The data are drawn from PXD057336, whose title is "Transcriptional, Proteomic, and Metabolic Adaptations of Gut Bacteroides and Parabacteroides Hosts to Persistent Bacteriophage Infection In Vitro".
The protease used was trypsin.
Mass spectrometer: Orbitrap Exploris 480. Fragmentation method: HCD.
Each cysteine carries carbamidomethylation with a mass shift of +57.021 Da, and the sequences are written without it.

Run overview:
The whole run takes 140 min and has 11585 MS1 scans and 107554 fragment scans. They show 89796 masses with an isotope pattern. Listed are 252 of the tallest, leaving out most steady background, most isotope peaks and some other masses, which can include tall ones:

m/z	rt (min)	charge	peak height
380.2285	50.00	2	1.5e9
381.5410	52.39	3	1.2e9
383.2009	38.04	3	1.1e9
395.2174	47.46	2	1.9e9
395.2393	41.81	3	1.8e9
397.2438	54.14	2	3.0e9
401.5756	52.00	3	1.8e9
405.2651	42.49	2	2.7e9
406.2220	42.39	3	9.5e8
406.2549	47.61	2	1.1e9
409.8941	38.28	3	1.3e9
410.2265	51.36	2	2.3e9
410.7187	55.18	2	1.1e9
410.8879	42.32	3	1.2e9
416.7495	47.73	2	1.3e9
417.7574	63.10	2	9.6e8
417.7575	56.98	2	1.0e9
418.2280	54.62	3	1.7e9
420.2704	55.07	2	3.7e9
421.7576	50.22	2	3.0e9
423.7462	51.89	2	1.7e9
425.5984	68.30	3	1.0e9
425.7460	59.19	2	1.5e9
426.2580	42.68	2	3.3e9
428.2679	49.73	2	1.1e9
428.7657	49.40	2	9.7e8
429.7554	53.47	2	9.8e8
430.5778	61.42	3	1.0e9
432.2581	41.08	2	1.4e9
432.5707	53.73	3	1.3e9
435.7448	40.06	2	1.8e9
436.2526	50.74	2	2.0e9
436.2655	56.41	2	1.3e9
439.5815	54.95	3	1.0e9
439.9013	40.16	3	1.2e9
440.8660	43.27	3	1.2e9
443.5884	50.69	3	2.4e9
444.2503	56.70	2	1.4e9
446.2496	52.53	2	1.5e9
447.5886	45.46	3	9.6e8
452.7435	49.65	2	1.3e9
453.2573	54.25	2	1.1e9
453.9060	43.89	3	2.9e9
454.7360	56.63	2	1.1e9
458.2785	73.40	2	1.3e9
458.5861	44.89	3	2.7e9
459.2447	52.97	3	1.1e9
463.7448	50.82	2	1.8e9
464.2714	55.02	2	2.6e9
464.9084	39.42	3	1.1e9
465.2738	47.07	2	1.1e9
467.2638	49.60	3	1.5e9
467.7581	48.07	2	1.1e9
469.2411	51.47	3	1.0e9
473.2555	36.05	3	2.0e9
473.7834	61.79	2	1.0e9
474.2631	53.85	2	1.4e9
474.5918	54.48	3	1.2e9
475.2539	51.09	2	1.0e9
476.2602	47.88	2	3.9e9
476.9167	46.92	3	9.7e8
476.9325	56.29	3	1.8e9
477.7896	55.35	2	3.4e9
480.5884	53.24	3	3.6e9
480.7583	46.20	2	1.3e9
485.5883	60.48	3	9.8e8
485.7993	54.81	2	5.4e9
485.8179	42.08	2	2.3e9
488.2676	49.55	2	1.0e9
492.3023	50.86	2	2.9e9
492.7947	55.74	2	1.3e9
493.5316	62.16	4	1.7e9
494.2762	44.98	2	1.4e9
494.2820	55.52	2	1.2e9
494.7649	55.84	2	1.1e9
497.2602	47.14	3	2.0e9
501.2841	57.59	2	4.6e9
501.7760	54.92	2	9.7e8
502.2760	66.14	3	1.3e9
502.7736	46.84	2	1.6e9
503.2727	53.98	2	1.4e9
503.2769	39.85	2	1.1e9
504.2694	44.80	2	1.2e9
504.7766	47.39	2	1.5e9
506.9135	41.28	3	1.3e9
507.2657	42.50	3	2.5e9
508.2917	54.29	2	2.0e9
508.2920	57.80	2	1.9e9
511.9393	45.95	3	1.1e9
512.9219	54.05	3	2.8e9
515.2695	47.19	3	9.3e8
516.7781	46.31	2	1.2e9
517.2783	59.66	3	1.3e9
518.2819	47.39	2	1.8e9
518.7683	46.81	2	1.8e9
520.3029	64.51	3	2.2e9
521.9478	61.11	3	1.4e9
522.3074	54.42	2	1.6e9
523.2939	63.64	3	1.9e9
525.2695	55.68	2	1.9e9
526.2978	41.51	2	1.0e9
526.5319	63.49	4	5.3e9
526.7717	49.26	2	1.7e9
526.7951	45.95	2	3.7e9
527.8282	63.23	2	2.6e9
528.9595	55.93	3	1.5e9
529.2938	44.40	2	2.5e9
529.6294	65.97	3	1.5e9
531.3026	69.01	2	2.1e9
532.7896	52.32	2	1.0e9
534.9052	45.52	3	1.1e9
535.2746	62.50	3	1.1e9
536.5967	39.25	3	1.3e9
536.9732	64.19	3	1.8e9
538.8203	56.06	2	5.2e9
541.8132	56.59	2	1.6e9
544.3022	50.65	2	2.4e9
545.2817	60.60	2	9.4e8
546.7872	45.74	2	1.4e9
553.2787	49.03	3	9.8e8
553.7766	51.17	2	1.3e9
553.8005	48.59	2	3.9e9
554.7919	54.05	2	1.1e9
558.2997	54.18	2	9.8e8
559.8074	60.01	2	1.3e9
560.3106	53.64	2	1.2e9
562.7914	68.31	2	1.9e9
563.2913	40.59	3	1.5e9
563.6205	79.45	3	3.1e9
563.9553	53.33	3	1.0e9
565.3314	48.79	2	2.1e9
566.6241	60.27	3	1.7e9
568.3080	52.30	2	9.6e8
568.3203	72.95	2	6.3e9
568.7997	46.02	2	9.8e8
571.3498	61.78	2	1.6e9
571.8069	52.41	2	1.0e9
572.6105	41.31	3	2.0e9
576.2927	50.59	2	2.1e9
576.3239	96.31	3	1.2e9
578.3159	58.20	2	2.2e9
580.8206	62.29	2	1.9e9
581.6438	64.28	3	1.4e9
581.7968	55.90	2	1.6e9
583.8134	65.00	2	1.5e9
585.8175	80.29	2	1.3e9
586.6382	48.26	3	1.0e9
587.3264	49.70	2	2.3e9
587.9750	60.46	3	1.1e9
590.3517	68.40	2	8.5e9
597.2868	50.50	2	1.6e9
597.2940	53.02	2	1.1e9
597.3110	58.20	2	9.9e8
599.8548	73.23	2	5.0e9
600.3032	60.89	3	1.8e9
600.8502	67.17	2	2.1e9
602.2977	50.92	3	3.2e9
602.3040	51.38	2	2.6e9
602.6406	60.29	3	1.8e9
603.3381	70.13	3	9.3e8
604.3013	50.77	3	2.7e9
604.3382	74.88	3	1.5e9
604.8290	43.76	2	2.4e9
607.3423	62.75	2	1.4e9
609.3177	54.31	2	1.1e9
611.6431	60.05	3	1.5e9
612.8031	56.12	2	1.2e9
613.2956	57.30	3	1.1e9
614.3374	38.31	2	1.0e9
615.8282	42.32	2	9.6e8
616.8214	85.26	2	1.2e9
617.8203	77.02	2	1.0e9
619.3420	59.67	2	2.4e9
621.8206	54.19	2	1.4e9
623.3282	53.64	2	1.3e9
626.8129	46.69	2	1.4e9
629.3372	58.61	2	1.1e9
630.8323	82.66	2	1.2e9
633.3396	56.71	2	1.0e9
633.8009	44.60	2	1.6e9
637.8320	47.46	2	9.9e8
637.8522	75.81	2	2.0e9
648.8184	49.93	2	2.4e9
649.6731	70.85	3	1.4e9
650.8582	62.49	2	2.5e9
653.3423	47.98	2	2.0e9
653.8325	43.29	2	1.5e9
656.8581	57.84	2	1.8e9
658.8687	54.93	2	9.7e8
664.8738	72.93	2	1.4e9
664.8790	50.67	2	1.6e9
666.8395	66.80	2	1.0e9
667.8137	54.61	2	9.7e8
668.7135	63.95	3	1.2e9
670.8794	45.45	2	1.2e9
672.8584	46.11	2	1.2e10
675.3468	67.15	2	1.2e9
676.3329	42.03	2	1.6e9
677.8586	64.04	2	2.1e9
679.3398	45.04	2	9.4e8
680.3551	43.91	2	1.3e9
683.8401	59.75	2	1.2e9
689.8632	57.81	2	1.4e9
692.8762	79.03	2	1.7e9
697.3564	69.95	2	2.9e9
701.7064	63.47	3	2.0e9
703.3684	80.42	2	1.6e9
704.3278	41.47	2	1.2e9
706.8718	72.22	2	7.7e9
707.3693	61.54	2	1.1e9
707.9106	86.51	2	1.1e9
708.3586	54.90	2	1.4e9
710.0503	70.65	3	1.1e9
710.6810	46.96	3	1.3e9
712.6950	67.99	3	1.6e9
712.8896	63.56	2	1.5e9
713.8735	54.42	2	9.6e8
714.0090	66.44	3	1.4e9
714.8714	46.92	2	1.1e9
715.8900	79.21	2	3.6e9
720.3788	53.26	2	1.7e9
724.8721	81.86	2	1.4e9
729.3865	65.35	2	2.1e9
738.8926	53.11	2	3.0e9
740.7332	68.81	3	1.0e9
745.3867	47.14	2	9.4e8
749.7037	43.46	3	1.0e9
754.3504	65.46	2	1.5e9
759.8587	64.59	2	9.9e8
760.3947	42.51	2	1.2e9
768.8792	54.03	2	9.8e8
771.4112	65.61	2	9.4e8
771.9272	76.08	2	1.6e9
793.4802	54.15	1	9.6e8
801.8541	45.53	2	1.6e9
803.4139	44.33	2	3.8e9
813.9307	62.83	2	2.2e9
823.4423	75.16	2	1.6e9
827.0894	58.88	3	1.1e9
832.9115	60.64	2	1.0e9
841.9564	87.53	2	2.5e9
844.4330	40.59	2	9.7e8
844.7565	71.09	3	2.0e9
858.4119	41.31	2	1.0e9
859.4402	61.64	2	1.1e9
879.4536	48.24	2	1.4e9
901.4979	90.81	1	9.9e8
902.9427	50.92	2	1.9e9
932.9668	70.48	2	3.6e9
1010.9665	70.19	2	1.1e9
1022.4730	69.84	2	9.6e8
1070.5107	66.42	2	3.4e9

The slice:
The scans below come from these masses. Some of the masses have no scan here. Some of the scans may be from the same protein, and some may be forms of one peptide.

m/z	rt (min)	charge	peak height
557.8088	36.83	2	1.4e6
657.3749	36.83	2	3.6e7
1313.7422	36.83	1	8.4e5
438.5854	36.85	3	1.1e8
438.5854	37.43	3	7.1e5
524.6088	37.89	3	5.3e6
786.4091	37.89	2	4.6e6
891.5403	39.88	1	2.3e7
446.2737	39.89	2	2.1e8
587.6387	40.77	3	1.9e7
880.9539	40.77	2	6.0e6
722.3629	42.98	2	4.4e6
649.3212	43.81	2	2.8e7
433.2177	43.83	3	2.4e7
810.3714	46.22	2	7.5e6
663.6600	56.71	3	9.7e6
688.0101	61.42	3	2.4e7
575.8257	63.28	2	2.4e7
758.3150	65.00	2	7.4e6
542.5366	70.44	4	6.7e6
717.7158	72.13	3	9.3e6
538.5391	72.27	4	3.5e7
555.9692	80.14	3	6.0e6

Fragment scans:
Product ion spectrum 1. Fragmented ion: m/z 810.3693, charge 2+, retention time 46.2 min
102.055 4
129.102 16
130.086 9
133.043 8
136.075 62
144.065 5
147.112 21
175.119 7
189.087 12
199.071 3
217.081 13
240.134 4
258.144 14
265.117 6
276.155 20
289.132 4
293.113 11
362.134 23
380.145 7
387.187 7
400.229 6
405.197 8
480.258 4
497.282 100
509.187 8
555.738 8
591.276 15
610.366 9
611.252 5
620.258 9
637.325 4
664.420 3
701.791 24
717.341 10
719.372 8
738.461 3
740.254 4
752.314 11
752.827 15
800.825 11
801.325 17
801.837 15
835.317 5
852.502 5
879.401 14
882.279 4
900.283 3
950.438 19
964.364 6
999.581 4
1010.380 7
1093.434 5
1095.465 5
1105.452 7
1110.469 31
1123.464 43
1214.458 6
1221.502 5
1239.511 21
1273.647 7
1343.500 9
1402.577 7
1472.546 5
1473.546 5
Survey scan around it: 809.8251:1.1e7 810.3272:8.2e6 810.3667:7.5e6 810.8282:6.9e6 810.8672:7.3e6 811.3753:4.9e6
Peptide: DACGGCFNKIPPQR
Confidence: high, 90%
Not ruled out: none
Protein: C4-type zinc ribbon domain-containing protein (DWX27_05380, A0A3E4I7M2, Bacteroides intestinalis)
Fragment assignments:
immonium C(cam): 133.043
y1: 175.119
y3: 400.229
y4-NH3: 480.258
y4: 497.282
y5: 610.366
y11++: 637.325
y12++: 717.341
y6: 738.461
y7: 852.502
b8: 882.279
y8: 999.581
b9: 1010.380
a10: 1095.465
b10-H2O: 1105.452
b10: 1123.464
y11: 1273.647
Probably mixed in: DTYECACKWEEK [z=2] - y1 147.112, b2 217.081, y2 276.155, b3 380.145, y3 405.197, b4 509.187, y4 591.276, y5 719.372, b6 740.254, y6 879.401, b7 900.283, y7 950.438, y8 1110.469, b9 1214.458, y9 1239.511, b10 1343.500, y10 1402.577, b11 1472.546

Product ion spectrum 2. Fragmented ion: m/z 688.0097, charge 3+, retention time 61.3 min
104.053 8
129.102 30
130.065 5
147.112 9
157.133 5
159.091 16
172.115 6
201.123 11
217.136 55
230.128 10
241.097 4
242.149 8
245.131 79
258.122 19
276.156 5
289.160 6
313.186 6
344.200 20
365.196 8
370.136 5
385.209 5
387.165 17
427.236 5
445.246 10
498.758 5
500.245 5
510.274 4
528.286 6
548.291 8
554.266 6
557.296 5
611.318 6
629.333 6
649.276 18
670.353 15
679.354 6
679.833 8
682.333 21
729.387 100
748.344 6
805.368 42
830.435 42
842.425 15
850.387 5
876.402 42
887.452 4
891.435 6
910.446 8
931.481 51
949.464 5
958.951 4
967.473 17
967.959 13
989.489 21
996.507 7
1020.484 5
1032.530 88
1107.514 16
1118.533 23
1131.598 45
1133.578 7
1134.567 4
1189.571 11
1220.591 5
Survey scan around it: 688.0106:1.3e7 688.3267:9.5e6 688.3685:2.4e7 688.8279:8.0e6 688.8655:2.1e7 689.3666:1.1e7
Peptide: KNELDEIISETKQEEEK
Confidence: high, 90%
Not ruled out: none
Protein: C4-type zinc ribbon domain-containing protein (DWX27_05380, A0A3E4I7M2, Bacteroides intestinalis)
Fragment assignments:
y1-H2O: 129.102
y1: 147.112
y2: 276.156
y9++: 554.266
p-NH3+++: 682.333
b7: 842.425
y7: 891.435
y15++: 910.446
b16-H2O++: 949.464
y16-NH3++: 958.951
y16++: 967.473
y8: 1020.484
y9: 1107.514
y10: 1220.591
Probably mixed in: MLVTTTPTIEGGR [z=2] - b2 245.131, y3 289.160, b3 344.200, b4 445.246, y7 729.387, y8 830.435, y9 931.481, y10 1032.530, y11 1131.598

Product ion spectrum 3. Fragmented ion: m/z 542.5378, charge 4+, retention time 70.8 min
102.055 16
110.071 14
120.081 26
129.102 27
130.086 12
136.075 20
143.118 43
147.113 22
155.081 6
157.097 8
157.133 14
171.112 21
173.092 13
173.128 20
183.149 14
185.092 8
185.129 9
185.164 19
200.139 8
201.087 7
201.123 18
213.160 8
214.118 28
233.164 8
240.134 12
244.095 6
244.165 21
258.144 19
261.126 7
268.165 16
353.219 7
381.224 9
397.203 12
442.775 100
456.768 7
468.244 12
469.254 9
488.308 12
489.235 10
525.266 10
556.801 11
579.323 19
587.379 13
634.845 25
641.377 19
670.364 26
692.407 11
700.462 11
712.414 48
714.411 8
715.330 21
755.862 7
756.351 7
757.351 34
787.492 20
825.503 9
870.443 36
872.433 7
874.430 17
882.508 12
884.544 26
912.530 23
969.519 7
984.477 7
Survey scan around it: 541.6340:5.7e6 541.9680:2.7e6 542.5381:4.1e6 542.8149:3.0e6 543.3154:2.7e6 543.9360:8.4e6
Peptide: IM[+15.9949]IDPELAGVTIEHKEEVK
Confidence: low, 45%
Not ruled out: IM[+15.9949]IDPELAGVTLEHKEEVK (low, 45%)
The sequence fits with Ile and with Leu.
Protein: C4-type zinc ribbon domain-containing protein (DWX27_05380, A0A3E4I7M2, Bacteroides intestinalis)
Fragment assignments (first sequence):
immonium E: 102.055
immonium H: 110.071
y1-H2O: 129.102
y1-NH3: 130.086
y1: 147.113
b2: 261.126
b4: 489.235
y9++: 556.801
y11++: 634.845
y12++: 670.364
b6: 715.330
Probably mixed in: EAPSLVLIDK [z=2] - b2 201.087, y4 488.308, y5 587.379, y6 700.462, y7 787.492, y8 884.544

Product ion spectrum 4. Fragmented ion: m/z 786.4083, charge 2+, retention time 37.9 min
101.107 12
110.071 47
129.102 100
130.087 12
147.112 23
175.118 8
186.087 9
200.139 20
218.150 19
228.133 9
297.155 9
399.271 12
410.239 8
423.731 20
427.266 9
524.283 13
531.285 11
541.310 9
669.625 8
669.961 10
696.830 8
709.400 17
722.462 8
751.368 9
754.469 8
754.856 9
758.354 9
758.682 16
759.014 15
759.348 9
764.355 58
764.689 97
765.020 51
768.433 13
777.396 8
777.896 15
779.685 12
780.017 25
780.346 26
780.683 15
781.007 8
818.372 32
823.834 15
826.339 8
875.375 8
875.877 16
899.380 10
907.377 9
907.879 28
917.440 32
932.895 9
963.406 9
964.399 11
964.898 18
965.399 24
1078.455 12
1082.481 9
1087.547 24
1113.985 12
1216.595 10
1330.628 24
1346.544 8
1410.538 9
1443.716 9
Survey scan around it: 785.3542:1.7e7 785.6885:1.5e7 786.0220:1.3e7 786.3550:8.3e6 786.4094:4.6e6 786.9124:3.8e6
Peptide: KINEGIVGSNQQER
Confidence: very high, 99%
Not ruled out: none
Protein: LacI family DNA-binding transcriptional regulator (DWZ32_01390, A0AB37MHB5, Bacteroides intestinalis)
Fragment assignments:
a1: 101.107
y1: 175.118
b5-H2O: 524.283
p-H2O++: 777.396
p-NH3++: 777.896
y7: 818.372
y8: 917.440
y10: 1087.547
y11: 1216.595
y12: 1330.628
y13: 1443.716
Probably mixed in: KANINPAHVDSEDHMESNM[+15.9949]AK [z=3] - y1 147.112, b2 200.139, y2 218.150, b4 427.266, b5 541.310, b7 709.400, y7 826.339, y8 963.406

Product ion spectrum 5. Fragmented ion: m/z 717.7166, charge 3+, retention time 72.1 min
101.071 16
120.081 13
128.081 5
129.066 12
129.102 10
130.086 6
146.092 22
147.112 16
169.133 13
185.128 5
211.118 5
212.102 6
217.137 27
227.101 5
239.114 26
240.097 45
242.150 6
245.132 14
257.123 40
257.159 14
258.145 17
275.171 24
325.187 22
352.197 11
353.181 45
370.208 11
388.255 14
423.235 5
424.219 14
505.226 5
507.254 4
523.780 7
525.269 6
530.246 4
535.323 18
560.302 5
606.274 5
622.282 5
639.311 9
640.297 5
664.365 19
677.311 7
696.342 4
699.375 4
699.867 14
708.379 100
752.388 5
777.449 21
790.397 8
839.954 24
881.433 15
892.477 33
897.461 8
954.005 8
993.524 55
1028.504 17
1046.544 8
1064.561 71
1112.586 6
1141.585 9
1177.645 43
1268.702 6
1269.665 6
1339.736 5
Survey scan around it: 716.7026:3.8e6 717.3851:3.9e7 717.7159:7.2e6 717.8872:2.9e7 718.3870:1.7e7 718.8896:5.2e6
Peptide: IMIDPELAGVTIEHKEEVK
Confidence: low, 45%
Not ruled out: IMIDPELAGVTLEHKEEVK (low, 45%)
The sequence fits with Ile and with Leu.
Protein: C4-type zinc ribbon domain-containing protein (DWX27_05380, A0A3E4I7M2, Bacteroides intestinalis)
Fragment assignments (first sequence):
y1-H2O: 129.102
y1-NH3: 130.086
y1: 147.112
a2: 217.137
b2: 245.132
y6-NH3: 752.388
y15++: 839.954
y7-NH3: 881.433
y16++: 897.461
y17++: 954.005
y8-H2O: 993.524
y9: 1112.586
y11: 1268.702
y12: 1339.736
Probably mixed in: QQIATDIEFIQK [z=2] - b2 257.123, y2 275.171, b3 370.208, y3 388.255, y4 535.323, y5 664.365, y6 777.449, y7 892.477, y9 1064.561, y10 1177.645

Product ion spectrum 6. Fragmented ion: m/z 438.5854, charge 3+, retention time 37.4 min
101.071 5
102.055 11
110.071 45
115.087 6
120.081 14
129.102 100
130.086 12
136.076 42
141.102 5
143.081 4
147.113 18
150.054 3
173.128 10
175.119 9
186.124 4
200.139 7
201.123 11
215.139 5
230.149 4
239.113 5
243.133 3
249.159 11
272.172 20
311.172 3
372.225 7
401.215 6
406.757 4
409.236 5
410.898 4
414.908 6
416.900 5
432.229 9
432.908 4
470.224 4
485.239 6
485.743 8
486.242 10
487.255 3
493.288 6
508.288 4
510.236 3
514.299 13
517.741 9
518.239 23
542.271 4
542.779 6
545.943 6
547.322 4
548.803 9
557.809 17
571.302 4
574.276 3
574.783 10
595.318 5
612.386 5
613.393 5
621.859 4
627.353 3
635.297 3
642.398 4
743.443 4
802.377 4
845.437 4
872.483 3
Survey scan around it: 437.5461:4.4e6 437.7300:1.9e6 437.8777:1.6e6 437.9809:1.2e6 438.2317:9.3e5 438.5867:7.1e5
Peptide: AKELETKIEPR
Confidence: very high, 99%
Not ruled out: none
Protein: C4-type zinc ribbon domain-containing protein (DWX27_05380, A0A3E4I7M2, Bacteroides intestinalis)
Fragment assignments:
immonium E: 102.055
y1: 175.119
b2: 200.139
y2: 272.172
b3-H2O: 311.172
y6++: 372.225
y3: 401.215
y10+++: 414.908
p-NH3+++: 432.908
y8++: 493.288
y4: 514.299
y9-H2O++: 548.803
y9++: 557.809
y10++: 621.859
y5: 642.398
y6: 743.443
y7: 872.483

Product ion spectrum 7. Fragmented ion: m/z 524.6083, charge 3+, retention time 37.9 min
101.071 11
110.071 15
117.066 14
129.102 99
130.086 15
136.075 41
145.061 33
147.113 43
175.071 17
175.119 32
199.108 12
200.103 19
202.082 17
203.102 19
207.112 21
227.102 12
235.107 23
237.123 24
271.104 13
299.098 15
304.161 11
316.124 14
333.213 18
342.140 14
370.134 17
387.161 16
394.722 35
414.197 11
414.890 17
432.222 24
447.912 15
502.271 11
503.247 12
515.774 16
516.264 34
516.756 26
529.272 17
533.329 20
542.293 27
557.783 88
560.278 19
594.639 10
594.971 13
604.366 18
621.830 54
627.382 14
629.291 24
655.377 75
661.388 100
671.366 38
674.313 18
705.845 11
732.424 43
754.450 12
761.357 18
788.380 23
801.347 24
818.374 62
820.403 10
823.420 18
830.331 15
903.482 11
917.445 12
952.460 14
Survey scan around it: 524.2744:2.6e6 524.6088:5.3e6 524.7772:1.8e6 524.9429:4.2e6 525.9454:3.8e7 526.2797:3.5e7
The same neutral mass as scan 4, at another charge and at about the same time. Recurring here: scan 4's y1, y7 and y8.
Peptide: KINEGIVGSNQQER
Confidence: very high, 99%
Not ruled out: none
Protein: LacI family DNA-binding transcriptional regulator (DWZ32_01390, A0AB37MHB5, Bacteroides intestinalis)
Fragment assignments:
immonium Q: 101.071
y1: 175.119
y2: 304.161
int(INEG): 414.197
y3: 432.222
b5: 542.293
y4: 560.278
a6: 627.382
b6: 655.377
y5: 674.313
b7: 754.450
y6: 761.357
y7-NH3: 801.347
y7: 818.374
y8: 917.445
Probably mixed in: SGGNAGASISVK [z=2] - b2 145.061, y1 147.113, b3 202.082, b4 316.124, y3 333.213, b5 387.161, y5 533.329, y6 604.366, y7 661.388, y8 732.424

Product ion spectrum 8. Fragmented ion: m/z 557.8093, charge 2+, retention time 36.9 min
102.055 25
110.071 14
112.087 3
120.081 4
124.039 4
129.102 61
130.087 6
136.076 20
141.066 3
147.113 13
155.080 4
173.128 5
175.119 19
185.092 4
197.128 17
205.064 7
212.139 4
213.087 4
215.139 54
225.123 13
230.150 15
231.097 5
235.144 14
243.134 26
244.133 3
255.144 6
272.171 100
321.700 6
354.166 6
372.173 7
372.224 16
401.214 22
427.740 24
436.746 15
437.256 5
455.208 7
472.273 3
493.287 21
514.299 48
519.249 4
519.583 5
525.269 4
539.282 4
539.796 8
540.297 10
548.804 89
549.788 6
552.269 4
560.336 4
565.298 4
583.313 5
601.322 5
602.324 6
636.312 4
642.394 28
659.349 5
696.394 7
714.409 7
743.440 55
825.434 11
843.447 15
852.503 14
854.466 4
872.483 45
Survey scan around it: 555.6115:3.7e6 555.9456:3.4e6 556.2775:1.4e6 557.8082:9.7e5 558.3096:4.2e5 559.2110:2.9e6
Relative to scan 6, this peptide measures about 199.13 Da lighter. The peaks in common include that scan's y2, y3, y4, y5, y6, y6++, y7 and y8++.
Peptide: ELETKIEPR
Confidence: very high, 99%
Not ruled out: none
Protein: C4-type zinc ribbon domain-containing protein (DWX27_05380, A0A3E4I7M2, Bacteroides intestinalis)
Fragment assignments:
a1: 102.055
immonium R-NH3: 112.087
y1: 175.119
int(TK-H2O): 212.139
int(ET-H2O): 213.087
a2: 215.139
b2-H2O: 225.123
int(TK): 230.150
int(ET): 231.097
b2: 243.134
y2-NH3: 255.144
y2: 272.171
y5++: 321.700
b3-H2O: 354.166
b3: 372.173
y6++: 372.224
y3: 401.214
y7-H2O++: 427.740
y7++: 436.746
y8++: 493.287
y4: 514.299
p-H2O++: 548.804
b5-H2O: 583.313
b5: 601.322
y5: 642.394
b6-H2O: 696.394
b6: 714.409
y6: 743.440
b7-H2O: 825.434
b7: 843.447
y7-H2O: 854.466
y7: 872.483

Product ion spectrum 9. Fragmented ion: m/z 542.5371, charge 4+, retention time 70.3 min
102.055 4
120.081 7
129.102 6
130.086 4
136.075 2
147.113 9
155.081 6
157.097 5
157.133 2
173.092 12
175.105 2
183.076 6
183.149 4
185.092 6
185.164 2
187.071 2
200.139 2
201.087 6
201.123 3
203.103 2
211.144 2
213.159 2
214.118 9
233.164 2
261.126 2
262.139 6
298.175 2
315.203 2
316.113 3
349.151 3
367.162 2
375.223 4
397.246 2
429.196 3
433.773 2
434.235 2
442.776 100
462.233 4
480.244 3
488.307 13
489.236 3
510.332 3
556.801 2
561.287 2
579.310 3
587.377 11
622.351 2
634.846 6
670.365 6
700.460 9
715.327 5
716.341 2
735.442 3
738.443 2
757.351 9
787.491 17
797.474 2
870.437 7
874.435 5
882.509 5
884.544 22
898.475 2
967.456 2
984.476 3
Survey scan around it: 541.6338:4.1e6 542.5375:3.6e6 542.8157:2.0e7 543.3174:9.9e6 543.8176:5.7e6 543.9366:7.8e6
Peptide: IM[+15.9949]IDPELAGVTIEHKEEVK
Confidence: low, 45%
Not ruled out: IM[+15.9949]IDPELAGVTLEHKEEVK (low, 45%)
The sequence fits with Ile and with Leu.
Protein: C4-type zinc ribbon domain-containing protein (DWX27_05380, A0A3E4I7M2, Bacteroides intestinalis)
Fragment assignments (first sequence):
immonium E: 102.055
y1-H2O: 129.102
y1-NH3: 130.086
y1: 147.113
b2: 261.126
y3: 375.223
b4: 489.236
y9++: 556.801
y11++: 634.846
y12++: 670.365
b6: 715.327
Probably mixed in: EAPSLVLIDK [z=2] - b2 201.087, y2 262.139, y4 488.307, y5 587.377, y6 700.460, y7 787.491, y8 884.544

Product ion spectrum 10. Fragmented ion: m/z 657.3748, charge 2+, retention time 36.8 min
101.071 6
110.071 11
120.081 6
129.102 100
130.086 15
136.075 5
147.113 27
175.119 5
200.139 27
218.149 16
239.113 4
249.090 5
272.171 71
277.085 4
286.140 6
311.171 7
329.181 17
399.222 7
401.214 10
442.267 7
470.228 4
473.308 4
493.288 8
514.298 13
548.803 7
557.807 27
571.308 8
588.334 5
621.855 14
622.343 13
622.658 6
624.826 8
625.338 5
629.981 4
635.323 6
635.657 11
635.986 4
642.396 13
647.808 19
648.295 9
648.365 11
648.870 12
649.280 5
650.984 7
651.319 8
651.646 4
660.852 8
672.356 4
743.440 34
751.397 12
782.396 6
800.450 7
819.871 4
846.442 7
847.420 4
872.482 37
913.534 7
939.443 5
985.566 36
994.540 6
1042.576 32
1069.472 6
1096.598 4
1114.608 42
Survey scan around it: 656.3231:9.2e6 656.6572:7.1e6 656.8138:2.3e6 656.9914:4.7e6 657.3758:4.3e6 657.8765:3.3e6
The same neutral mass as scan 6, in a different charge state. Shared peaks include scan 6's y3, y4, y5, y6, y7, y8++, y9++ and y10++.
Peptide: AKELETKIEPR
Confidence: very high, 99%
Not ruled out: none
Protein: C4-type zinc ribbon domain-containing protein (DWX27_05380, A0A3E4I7M2, Bacteroides intestinalis)
Fragment assignments:
y1: 175.119
b2: 200.139
y2: 272.171
b3-H2O: 311.171
b3: 329.181
y3: 401.214
b4: 442.267
y8++: 493.288
y4: 514.298
y9-H2O++: 548.803
y9++: 557.807
b5: 571.308
y10++: 621.855
y5: 642.396
p-H2O++: 648.365
p-H2O++ isotope: 648.870
b6: 672.356
y6: 743.440
b7: 800.450
y7: 872.482
b8: 913.534
y8: 985.566
b9: 1042.576
y9-H2O: 1096.598
y9: 1114.608

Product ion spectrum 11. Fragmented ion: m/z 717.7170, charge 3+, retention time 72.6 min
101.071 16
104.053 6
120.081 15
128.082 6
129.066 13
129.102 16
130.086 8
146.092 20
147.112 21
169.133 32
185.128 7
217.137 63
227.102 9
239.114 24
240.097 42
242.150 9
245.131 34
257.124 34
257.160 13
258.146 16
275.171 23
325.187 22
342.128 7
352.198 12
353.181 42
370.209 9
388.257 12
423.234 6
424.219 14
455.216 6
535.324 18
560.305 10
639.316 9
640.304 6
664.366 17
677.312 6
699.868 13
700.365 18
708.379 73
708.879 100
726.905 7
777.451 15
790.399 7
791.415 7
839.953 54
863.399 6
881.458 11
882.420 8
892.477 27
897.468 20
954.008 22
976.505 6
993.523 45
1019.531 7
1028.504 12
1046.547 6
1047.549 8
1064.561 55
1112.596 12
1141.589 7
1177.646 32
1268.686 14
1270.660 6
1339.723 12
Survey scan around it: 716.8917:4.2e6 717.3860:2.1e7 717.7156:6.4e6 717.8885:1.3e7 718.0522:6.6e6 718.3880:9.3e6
Peptide: IMIDPELAGVTIEHKEEVK
Confidence: low, 50%
Not ruled out: IMIDPELAGVTLEHKEEVK (low, 50%)
The sequence fits with Ile and with Leu.
Protein: C4-type zinc ribbon domain-containing protein (DWX27_05380, A0A3E4I7M2, Bacteroides intestinalis)
Fragment assignments (first sequence):
immonium M: 104.053
y1-H2O: 129.102
y1-NH3: 130.086
y1: 147.112
a2: 217.137
int(LAG): 242.150
b2: 245.131
int(GVT): 258.146
int(DPE): 342.128
int(IDPE): 455.216
y13++: 726.905
y15++: 839.953
y16++: 897.468
y17++: 954.008
y18++: 1019.531
y9: 1112.596
y11: 1268.686
y12: 1339.723
Probably mixed in: QQIATDIEFIQK [z=2] - b2 257.124, y2 275.171, b3 370.209, y3 388.257, y4 535.324, y5 664.366, y6 777.451, y7 892.477, y8 993.523, y9 1064.561, y10 1177.646

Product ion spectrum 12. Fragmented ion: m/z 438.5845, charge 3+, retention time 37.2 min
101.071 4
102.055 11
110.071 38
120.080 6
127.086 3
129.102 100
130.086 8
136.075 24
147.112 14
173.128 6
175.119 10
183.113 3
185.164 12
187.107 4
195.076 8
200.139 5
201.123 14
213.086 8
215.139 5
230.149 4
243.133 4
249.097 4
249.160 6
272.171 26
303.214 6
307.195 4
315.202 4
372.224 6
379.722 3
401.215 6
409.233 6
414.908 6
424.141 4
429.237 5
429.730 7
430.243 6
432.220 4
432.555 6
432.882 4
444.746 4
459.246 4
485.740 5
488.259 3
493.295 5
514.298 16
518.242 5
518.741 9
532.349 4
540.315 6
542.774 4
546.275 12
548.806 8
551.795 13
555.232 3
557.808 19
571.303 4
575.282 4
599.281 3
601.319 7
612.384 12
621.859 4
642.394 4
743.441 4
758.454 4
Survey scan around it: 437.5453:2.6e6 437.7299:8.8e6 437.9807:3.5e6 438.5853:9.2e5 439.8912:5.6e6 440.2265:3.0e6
Same precursor as scan 6 and at about the same time. The peaks in common include that scan's y3, y4, y5, y6, y6++, y9++, y10++ and y10+++.
Peptide: AKELETKIEPR
Confidence: very high, 99%
Not ruled out: none
Protein: C4-type zinc ribbon domain-containing protein (DWX27_05380, A0A3E4I7M2, Bacteroides intestinalis)
Fragment assignments:
immonium E: 102.055
y1: 175.119
b2-NH3: 183.113
b2: 200.139
y2: 272.171
y6++: 372.224
y3: 401.215
y10+++: 414.908
y4: 514.298
y9-H2O++: 548.806
y9++: 557.808
b5: 571.303
y10++: 621.859
y5: 642.394
y6: 743.441

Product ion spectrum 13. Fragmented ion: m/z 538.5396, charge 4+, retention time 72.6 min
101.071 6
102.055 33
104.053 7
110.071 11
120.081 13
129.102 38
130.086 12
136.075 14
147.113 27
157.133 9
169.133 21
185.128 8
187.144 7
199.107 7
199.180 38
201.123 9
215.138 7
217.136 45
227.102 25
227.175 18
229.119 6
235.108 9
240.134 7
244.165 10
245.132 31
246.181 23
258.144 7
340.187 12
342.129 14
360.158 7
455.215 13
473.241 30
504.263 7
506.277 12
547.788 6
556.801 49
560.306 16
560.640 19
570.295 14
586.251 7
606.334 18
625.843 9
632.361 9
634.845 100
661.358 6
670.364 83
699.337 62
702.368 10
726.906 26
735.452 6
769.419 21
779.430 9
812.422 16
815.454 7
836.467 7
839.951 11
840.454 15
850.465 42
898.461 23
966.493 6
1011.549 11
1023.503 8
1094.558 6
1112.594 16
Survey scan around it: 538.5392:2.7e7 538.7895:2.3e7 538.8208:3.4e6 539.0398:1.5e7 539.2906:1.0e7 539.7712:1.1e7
Peptide: IMIDPELAGVTIEHKEEVK
Confidence: low, 50%
Not ruled out: IMIDPELAGVTLEHKEEVK (low, 50%)
The sequence fits with Ile and with Leu.
Protein: C4-type zinc ribbon domain-containing protein (DWX27_05380, A0A3E4I7M2, Bacteroides intestinalis)
Fragment assignments (first sequence):
immonium E: 102.055
immonium M: 104.053
immonium H: 110.071
y1-H2O: 129.102
y1-NH3: 130.086
y1: 147.113
int(LA-CO): 157.133
int(LA): 185.128
int(TI-CO): 187.144
int(PE-CO): 199.107
int(VT): 201.123
int(TI): 215.138
a2: 217.136
int(PE): 227.102
int(ID): 229.119
int(KE-H2O): 240.134
b2: 245.132
y2: 246.181
int(KE): 258.144
int(PEL): 340.187
int(DPE): 342.129
int(MID): 360.158
int(IDPE): 455.215
b4: 473.241
y4: 504.263
y8++: 506.277
y9++: 556.801
y15+++: 560.306
y15+++ isotope: 560.640
b5: 570.295
y10++: 606.334
y11-H2O++: 625.843
y5: 632.361
y11++: 634.845
y12-H2O++: 661.358
y12++: 670.364
b6: 699.337
y13++: 726.906
y6: 769.419
b7: 812.422
y15++: 839.951
y15++ isotope: 840.454
y7: 898.461
y8: 1011.549
y9: 1112.594

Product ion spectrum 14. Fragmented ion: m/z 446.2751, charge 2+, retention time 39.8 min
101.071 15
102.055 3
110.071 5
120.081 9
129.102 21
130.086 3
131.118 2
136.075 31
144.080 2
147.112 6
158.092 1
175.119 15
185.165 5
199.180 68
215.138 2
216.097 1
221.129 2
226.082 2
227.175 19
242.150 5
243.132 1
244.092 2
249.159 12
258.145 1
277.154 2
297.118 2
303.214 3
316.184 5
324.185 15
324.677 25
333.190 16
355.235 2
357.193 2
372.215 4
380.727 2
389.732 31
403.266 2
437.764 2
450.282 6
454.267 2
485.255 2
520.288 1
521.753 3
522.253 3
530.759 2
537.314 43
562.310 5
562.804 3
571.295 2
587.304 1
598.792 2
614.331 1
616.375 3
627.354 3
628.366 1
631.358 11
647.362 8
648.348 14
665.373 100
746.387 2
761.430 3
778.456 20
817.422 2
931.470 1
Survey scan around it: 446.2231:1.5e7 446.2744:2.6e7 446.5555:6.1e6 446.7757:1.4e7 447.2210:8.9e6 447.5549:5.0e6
Peptide: LLQSFKR
Confidence: very high, 99%
Not ruled out: none
Protein: C4-type zinc ribbon domain-containing protein (DWX27_05380, A0A3E4I7M2, Bacteroides intestinalis)
Fragment assignments:
immonium Q: 101.071
immonium F: 120.081
y1-NH3: 158.092
y1: 175.119
a2: 199.180
int(QS): 216.097
b2: 227.175
int(LQ): 242.150
y2: 303.214
y5-H2O++: 324.185
y5-NH3++: 324.677
y5++: 333.190
b3: 355.235
y6-H2O++: 380.727
y6++: 389.732
p-NH3++: 437.764
y3: 450.282
y4-NH3: 520.288
y4: 537.314
y5-H2O: 647.362
y5-NH3: 648.348
y5: 665.373
y6-NH3: 761.430
y6: 778.456

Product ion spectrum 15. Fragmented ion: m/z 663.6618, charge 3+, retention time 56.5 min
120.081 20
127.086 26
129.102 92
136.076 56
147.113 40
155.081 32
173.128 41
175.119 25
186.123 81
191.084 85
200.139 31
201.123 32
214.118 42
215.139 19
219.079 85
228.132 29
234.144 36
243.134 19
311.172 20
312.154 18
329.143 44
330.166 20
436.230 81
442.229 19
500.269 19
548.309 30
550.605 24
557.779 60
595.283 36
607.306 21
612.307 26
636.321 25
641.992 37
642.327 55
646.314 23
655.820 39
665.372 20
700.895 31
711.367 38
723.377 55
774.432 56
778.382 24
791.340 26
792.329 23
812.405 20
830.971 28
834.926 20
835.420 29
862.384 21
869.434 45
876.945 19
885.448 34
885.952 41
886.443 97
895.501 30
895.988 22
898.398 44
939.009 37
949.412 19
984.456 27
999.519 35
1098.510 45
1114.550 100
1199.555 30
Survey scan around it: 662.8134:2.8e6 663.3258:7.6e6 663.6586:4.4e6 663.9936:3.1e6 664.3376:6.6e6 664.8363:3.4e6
Peptide: no confident match

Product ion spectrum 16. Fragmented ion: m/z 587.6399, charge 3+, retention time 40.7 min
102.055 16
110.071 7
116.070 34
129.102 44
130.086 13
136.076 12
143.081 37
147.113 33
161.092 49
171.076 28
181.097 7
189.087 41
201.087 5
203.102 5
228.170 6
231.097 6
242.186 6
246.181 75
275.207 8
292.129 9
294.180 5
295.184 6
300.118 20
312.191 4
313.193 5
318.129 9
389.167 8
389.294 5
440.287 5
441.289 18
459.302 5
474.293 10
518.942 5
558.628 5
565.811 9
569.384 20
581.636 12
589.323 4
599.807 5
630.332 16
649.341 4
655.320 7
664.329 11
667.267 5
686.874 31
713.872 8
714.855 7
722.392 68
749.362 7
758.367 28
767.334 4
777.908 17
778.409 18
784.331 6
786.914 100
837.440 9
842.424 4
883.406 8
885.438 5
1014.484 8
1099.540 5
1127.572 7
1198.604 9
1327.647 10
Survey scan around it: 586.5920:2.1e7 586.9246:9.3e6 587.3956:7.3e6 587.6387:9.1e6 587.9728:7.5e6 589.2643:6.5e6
Peptide: STEALEERQKDLDVK
Confidence: very high, 99%
Not ruled out: none
Protein: C4-type zinc ribbon domain-containing protein (DWX27_05380, A0A3E4I7M2, Bacteroides intestinalis)
Fragment assignments:
immonium E: 102.055
y1-H2O: 129.102
y1-NH3: 130.086
y1: 147.113
a2: 161.092
b2-H2O: 171.076
b2: 189.087
int(EA): 201.087
int(TE-CO): 203.102
y2-H2O: 228.170
int(TE): 231.097
y2: 246.181
b3-H2O: 300.118
b3: 318.129
b4: 389.167
y4: 474.293
y14+++: 558.628
y9++: 565.811
p-H2O+++: 581.636
y5: 589.323
y10++: 630.332
y11++: 686.874
y12-NH3++: 713.872
y12++: 722.392
b13-H2O++: 749.362
b13++: 758.367
y13-H2O++: 777.908
y13-H2O++ isotope: 778.409
y13++: 786.914
y14++: 837.440

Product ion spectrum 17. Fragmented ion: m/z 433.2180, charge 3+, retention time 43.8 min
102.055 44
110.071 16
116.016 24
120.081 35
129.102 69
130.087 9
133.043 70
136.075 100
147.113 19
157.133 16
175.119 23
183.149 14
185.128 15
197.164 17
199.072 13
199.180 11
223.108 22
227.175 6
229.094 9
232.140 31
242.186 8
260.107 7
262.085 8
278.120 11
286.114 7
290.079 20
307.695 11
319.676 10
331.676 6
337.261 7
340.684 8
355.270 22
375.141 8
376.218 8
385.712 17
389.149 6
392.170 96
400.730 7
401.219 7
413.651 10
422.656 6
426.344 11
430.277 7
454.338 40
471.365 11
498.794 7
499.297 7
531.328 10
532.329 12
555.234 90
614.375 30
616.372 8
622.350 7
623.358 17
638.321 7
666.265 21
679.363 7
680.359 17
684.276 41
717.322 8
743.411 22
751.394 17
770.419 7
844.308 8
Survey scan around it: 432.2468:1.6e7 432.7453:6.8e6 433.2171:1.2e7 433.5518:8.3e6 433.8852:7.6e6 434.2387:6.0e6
Peptide: KIIVCEYCGR
Confidence: very high, 99%
Not ruled out: none
Protein: C4-type zinc ribbon domain-containing protein (DWX27_05380, A0A3E4I7M2, Bacteroides intestinalis)
Fragment assignments:
immonium E: 102.055
immonium C(cam): 133.043
immonium Y: 136.075
y1: 175.119
int(II-CO): 199.180
int(II): 227.175
y2: 232.140
b2: 242.186
int(VC): 260.107
int(CE-CO): 262.085
y4++: 278.120
int(CE): 290.079
b3-H2O: 337.261
b3: 355.270
y3-NH3: 375.141
int(VCE): 389.149
y3: 392.170
y6-H2O++: 413.651
y6++: 422.656
a4: 426.344
b4: 454.338
y4: 555.234
y5-H2O: 666.265
y5: 684.276
b6: 743.411
y6: 844.308

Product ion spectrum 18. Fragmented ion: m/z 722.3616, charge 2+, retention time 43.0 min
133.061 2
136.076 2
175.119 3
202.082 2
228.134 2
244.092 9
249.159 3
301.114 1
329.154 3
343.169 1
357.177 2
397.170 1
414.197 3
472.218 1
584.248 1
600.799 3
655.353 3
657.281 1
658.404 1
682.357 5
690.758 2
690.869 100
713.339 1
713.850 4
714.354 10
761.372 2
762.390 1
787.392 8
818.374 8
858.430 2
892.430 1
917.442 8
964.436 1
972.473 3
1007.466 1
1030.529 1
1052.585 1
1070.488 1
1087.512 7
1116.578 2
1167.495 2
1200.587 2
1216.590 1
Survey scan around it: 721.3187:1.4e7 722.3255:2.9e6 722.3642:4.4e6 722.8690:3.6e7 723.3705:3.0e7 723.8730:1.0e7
Compared with scan 4, this peptide measures about 128.09 Da lighter. The peaks in common include that scan's y1, y7, y8 and y11.
Peptide: INEGIVGSNQQER
Confidence: high, 90%
Not ruled out: none
Protein: LacI family DNA-binding transcriptional regulator (DWZ32_01390, A0AB37MHB5, Bacteroides intestinalis)
Fragment assignments:
y1: 175.119
b2: 228.134
b3: 357.177
b4-NH3: 397.170
b4: 414.197
p-NH3++: 713.850
y7: 818.374
y8: 917.442
y9: 1030.529
y11: 1216.590

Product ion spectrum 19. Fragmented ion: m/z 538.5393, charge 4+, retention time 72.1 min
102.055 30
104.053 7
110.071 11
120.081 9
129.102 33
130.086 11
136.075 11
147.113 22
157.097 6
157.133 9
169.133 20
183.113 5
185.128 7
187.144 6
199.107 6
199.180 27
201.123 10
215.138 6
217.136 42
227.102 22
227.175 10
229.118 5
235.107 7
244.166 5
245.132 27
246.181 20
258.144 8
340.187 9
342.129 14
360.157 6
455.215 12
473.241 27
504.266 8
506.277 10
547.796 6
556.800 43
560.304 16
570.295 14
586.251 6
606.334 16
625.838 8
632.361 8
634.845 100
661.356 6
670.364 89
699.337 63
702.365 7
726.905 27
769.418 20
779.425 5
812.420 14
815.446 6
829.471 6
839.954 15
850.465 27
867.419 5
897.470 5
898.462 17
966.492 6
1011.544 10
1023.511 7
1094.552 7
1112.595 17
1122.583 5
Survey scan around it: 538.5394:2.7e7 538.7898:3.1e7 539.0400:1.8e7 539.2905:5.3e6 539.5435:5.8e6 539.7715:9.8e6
Peptide: IMIDPELAGVTIEHKEEVK
Confidence: low, 50%
Not ruled out: IMIDPELAGVTLEHKEEVK (low, 50%)
The sequence fits with Ile and with Leu.
Protein: C4-type zinc ribbon domain-containing protein (DWX27_05380, A0A3E4I7M2, Bacteroides intestinalis)
Fragment assignments (first sequence):
immonium E: 102.055
immonium M: 104.053
immonium H: 110.071
y1-H2O: 129.102
y1-NH3: 130.086
y1: 147.113
int(GV): 157.097
int(LA-CO): 157.133
int(VT-H2O): 183.113
int(LA): 185.128
int(TI-CO): 187.144
int(PE-CO): 199.107
int(VT): 201.123
int(TI): 215.138
a2: 217.136
int(PE): 227.102
int(ID): 229.118
b2: 245.132
y2: 246.181
int(KE): 258.144
int(PEL): 340.187
int(DPE): 342.129
int(MID): 360.157
int(IDPE): 455.215
b4: 473.241
y4: 504.266
y8++: 506.277
y9-H2O++: 547.796
y9++: 556.800
y15+++: 560.304
b5: 570.295
y10++: 606.334
y11-H2O++: 625.838
y5: 632.361
y11++: 634.845
y12-H2O++: 661.356
y12++: 670.364
b6: 699.337
y13++: 726.905
y6: 769.418
b7: 812.420
y15++: 839.954
y16++: 897.470
y7: 898.462
y8: 1011.544
y9: 1112.595
b11-H2O: 1122.583

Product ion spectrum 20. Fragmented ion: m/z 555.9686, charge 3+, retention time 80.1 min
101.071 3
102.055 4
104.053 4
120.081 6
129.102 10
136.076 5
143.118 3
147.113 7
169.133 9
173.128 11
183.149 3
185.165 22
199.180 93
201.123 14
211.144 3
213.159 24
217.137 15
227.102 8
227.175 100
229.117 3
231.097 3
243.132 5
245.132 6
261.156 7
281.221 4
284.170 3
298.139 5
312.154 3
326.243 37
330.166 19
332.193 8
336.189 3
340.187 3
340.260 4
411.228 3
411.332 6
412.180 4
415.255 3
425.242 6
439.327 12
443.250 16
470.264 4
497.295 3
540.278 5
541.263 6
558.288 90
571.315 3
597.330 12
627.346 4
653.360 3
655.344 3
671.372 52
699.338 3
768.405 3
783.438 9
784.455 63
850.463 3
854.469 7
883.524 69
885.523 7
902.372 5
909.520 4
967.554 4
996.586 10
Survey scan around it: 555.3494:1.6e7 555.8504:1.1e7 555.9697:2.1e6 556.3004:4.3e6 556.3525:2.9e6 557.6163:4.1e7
Peptide: IMIDPELAGVTIEHK
Confidence: low, 45%
Not ruled out: IMIDPELAGVTLEHK (low, 45%)
The sequence fits with Ile and with Leu.
Protein: C4-type zinc ribbon domain-containing protein (DWX27_05380, A0A3E4I7M2, Bacteroides intestinalis)
Fragment assignments (first sequence):
immonium E: 102.055
immonium M: 104.053
y1-H2O: 129.102
y1: 147.113
a2: 217.137
b2: 245.132
y2: 284.170
y11++: 597.330
y5: 627.346
b6: 699.338
y7: 783.438
y8: 854.469
y9: 967.554
Probably mixed in: LLVILPEANK [z=2] - b2 227.175, y2 261.156, b3 326.243, y3 332.193, b4 439.327, y5 558.288, y6 671.372, y7 784.455, y8 883.524

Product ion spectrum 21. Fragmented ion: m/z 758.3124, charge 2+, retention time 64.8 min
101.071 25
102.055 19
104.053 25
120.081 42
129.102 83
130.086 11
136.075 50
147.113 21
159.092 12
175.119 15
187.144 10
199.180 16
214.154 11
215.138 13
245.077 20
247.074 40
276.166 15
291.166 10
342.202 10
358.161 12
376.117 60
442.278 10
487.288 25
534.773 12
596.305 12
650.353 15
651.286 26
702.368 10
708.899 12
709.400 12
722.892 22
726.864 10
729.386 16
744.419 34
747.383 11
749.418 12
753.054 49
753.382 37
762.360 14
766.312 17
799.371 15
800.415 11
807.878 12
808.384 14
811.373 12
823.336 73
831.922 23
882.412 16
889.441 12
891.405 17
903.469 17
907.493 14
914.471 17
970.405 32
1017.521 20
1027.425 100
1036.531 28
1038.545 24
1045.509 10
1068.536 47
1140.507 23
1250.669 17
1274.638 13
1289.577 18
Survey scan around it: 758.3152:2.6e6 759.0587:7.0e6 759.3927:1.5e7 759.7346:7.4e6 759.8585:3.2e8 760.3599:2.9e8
Peptide: MDELLTCSCQMK
Confidence: high, 90%
Not ruled out: none
Protein: Uncharacterized protein (DWZ32_10435, A0A3E4KV30, Bacteroides intestinalis)
Fragment assignments:
immonium Q: 101.071
immonium E: 102.055
immonium M: 104.053
y1-H2O: 129.102
y1-NH3: 130.086
y1: 147.113
b2: 247.074
b3: 376.117
Probably mixed in: QLKQDPWETIEEKYPVGSK [z=3] - y3 291.166, y5 487.288, y6 650.353, y9 1036.531, y11 1250.669

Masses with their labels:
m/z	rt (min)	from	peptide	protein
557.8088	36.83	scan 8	ELETKIEPR	C4-type zinc ribbon domain-containing protein (A0A3E4I7M2)
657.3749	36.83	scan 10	AKELETKIEPR	C4-type zinc ribbon domain-containing protein (A0A3E4I7M2)
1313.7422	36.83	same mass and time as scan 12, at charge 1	AKELETKIEPR	C4-type zinc ribbon domain-containing protein (A0A3E4I7M2)
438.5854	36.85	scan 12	AKELETKIEPR	C4-type zinc ribbon domain-containing protein (A0A3E4I7M2)
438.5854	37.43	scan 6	AKELETKIEPR	C4-type zinc ribbon domain-containing protein (A0A3E4I7M2)
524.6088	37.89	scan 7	KINEGIVGSNQQER	LacI family DNA-binding transcriptional regulator (A0AB37MHB5)
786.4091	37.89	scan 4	KINEGIVGSNQQER	LacI family DNA-binding transcriptional regulator (A0AB37MHB5)
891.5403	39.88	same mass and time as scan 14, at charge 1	LLQSFKR	C4-type zinc ribbon domain-containing protein (A0A3E4I7M2)
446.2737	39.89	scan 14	LLQSFKR	C4-type zinc ribbon domain-containing protein (A0A3E4I7M2)
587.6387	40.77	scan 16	STEALEERQKDLDVK	C4-type zinc ribbon domain-containing protein (A0A3E4I7M2)
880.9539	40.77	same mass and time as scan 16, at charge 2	STEALEERQKDLDVK	C4-type zinc ribbon domain-containing protein (A0A3E4I7M2)
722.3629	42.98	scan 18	INEGIVGSNQQER	LacI family DNA-binding transcriptional regulator (A0AB37MHB5)
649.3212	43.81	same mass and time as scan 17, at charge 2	KIIVCEYCGR	C4-type zinc ribbon domain-containing protein (A0A3E4I7M2)
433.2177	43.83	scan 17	KIIVCEYCGR	C4-type zinc ribbon domain-containing protein (A0A3E4I7M2)
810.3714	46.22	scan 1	DACGGCFNKIPPQR	C4-type zinc ribbon domain-containing protein (A0A3E4I7M2)
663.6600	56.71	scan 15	no label	-
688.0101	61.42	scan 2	KNELDEIISETKQEEEK	C4-type zinc ribbon domain-containing protein (A0A3E4I7M2)
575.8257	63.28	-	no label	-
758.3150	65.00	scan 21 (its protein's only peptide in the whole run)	MDELLTCSCQMK	Uncharacterized protein (A0A3E4KV30) (rests on one peptide)
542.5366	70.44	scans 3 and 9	IM[+15.9949]IDPELAGVTIEHKEEVK (I or L uncertain)	C4-type zinc ribbon domain-containing protein (A0A3E4I7M2)
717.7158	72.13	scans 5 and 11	IMIDPELAGVTIEHKEEVK (I or L uncertain)	C4-type zinc ribbon domain-containing protein (A0A3E4I7M2)
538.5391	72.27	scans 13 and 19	IMIDPELAGVTIEHKEEVK (I or L uncertain)	C4-type zinc ribbon domain-containing protein (A0A3E4I7M2)
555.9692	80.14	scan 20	IMIDPELAGVTIEHK (I or L uncertain)	C4-type zinc ribbon domain-containing protein (A0A3E4I7M2)

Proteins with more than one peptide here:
- Scans 1, 2, 3, 5, 6, 8, 9, 10, 11, 12, 13, 14, 16, 17, 19 and 20: 9 peptides of C4-type zinc ribbon domain-containing protein (DWX27_05380, A0A3E4I7M2, Bacteroides intestinalis). These scans cover residues 141-172, 177-194, 211-224 and 233-261 of its 272 residues.
- Scans 4, 7 and 18: 2 peptides of LacI family DNA-binding transcriptional regulator (DWZ32_01390, A0AB37MHB5, Bacteroides intestinalis). These scans cover residues 198-211 of its 352 residues.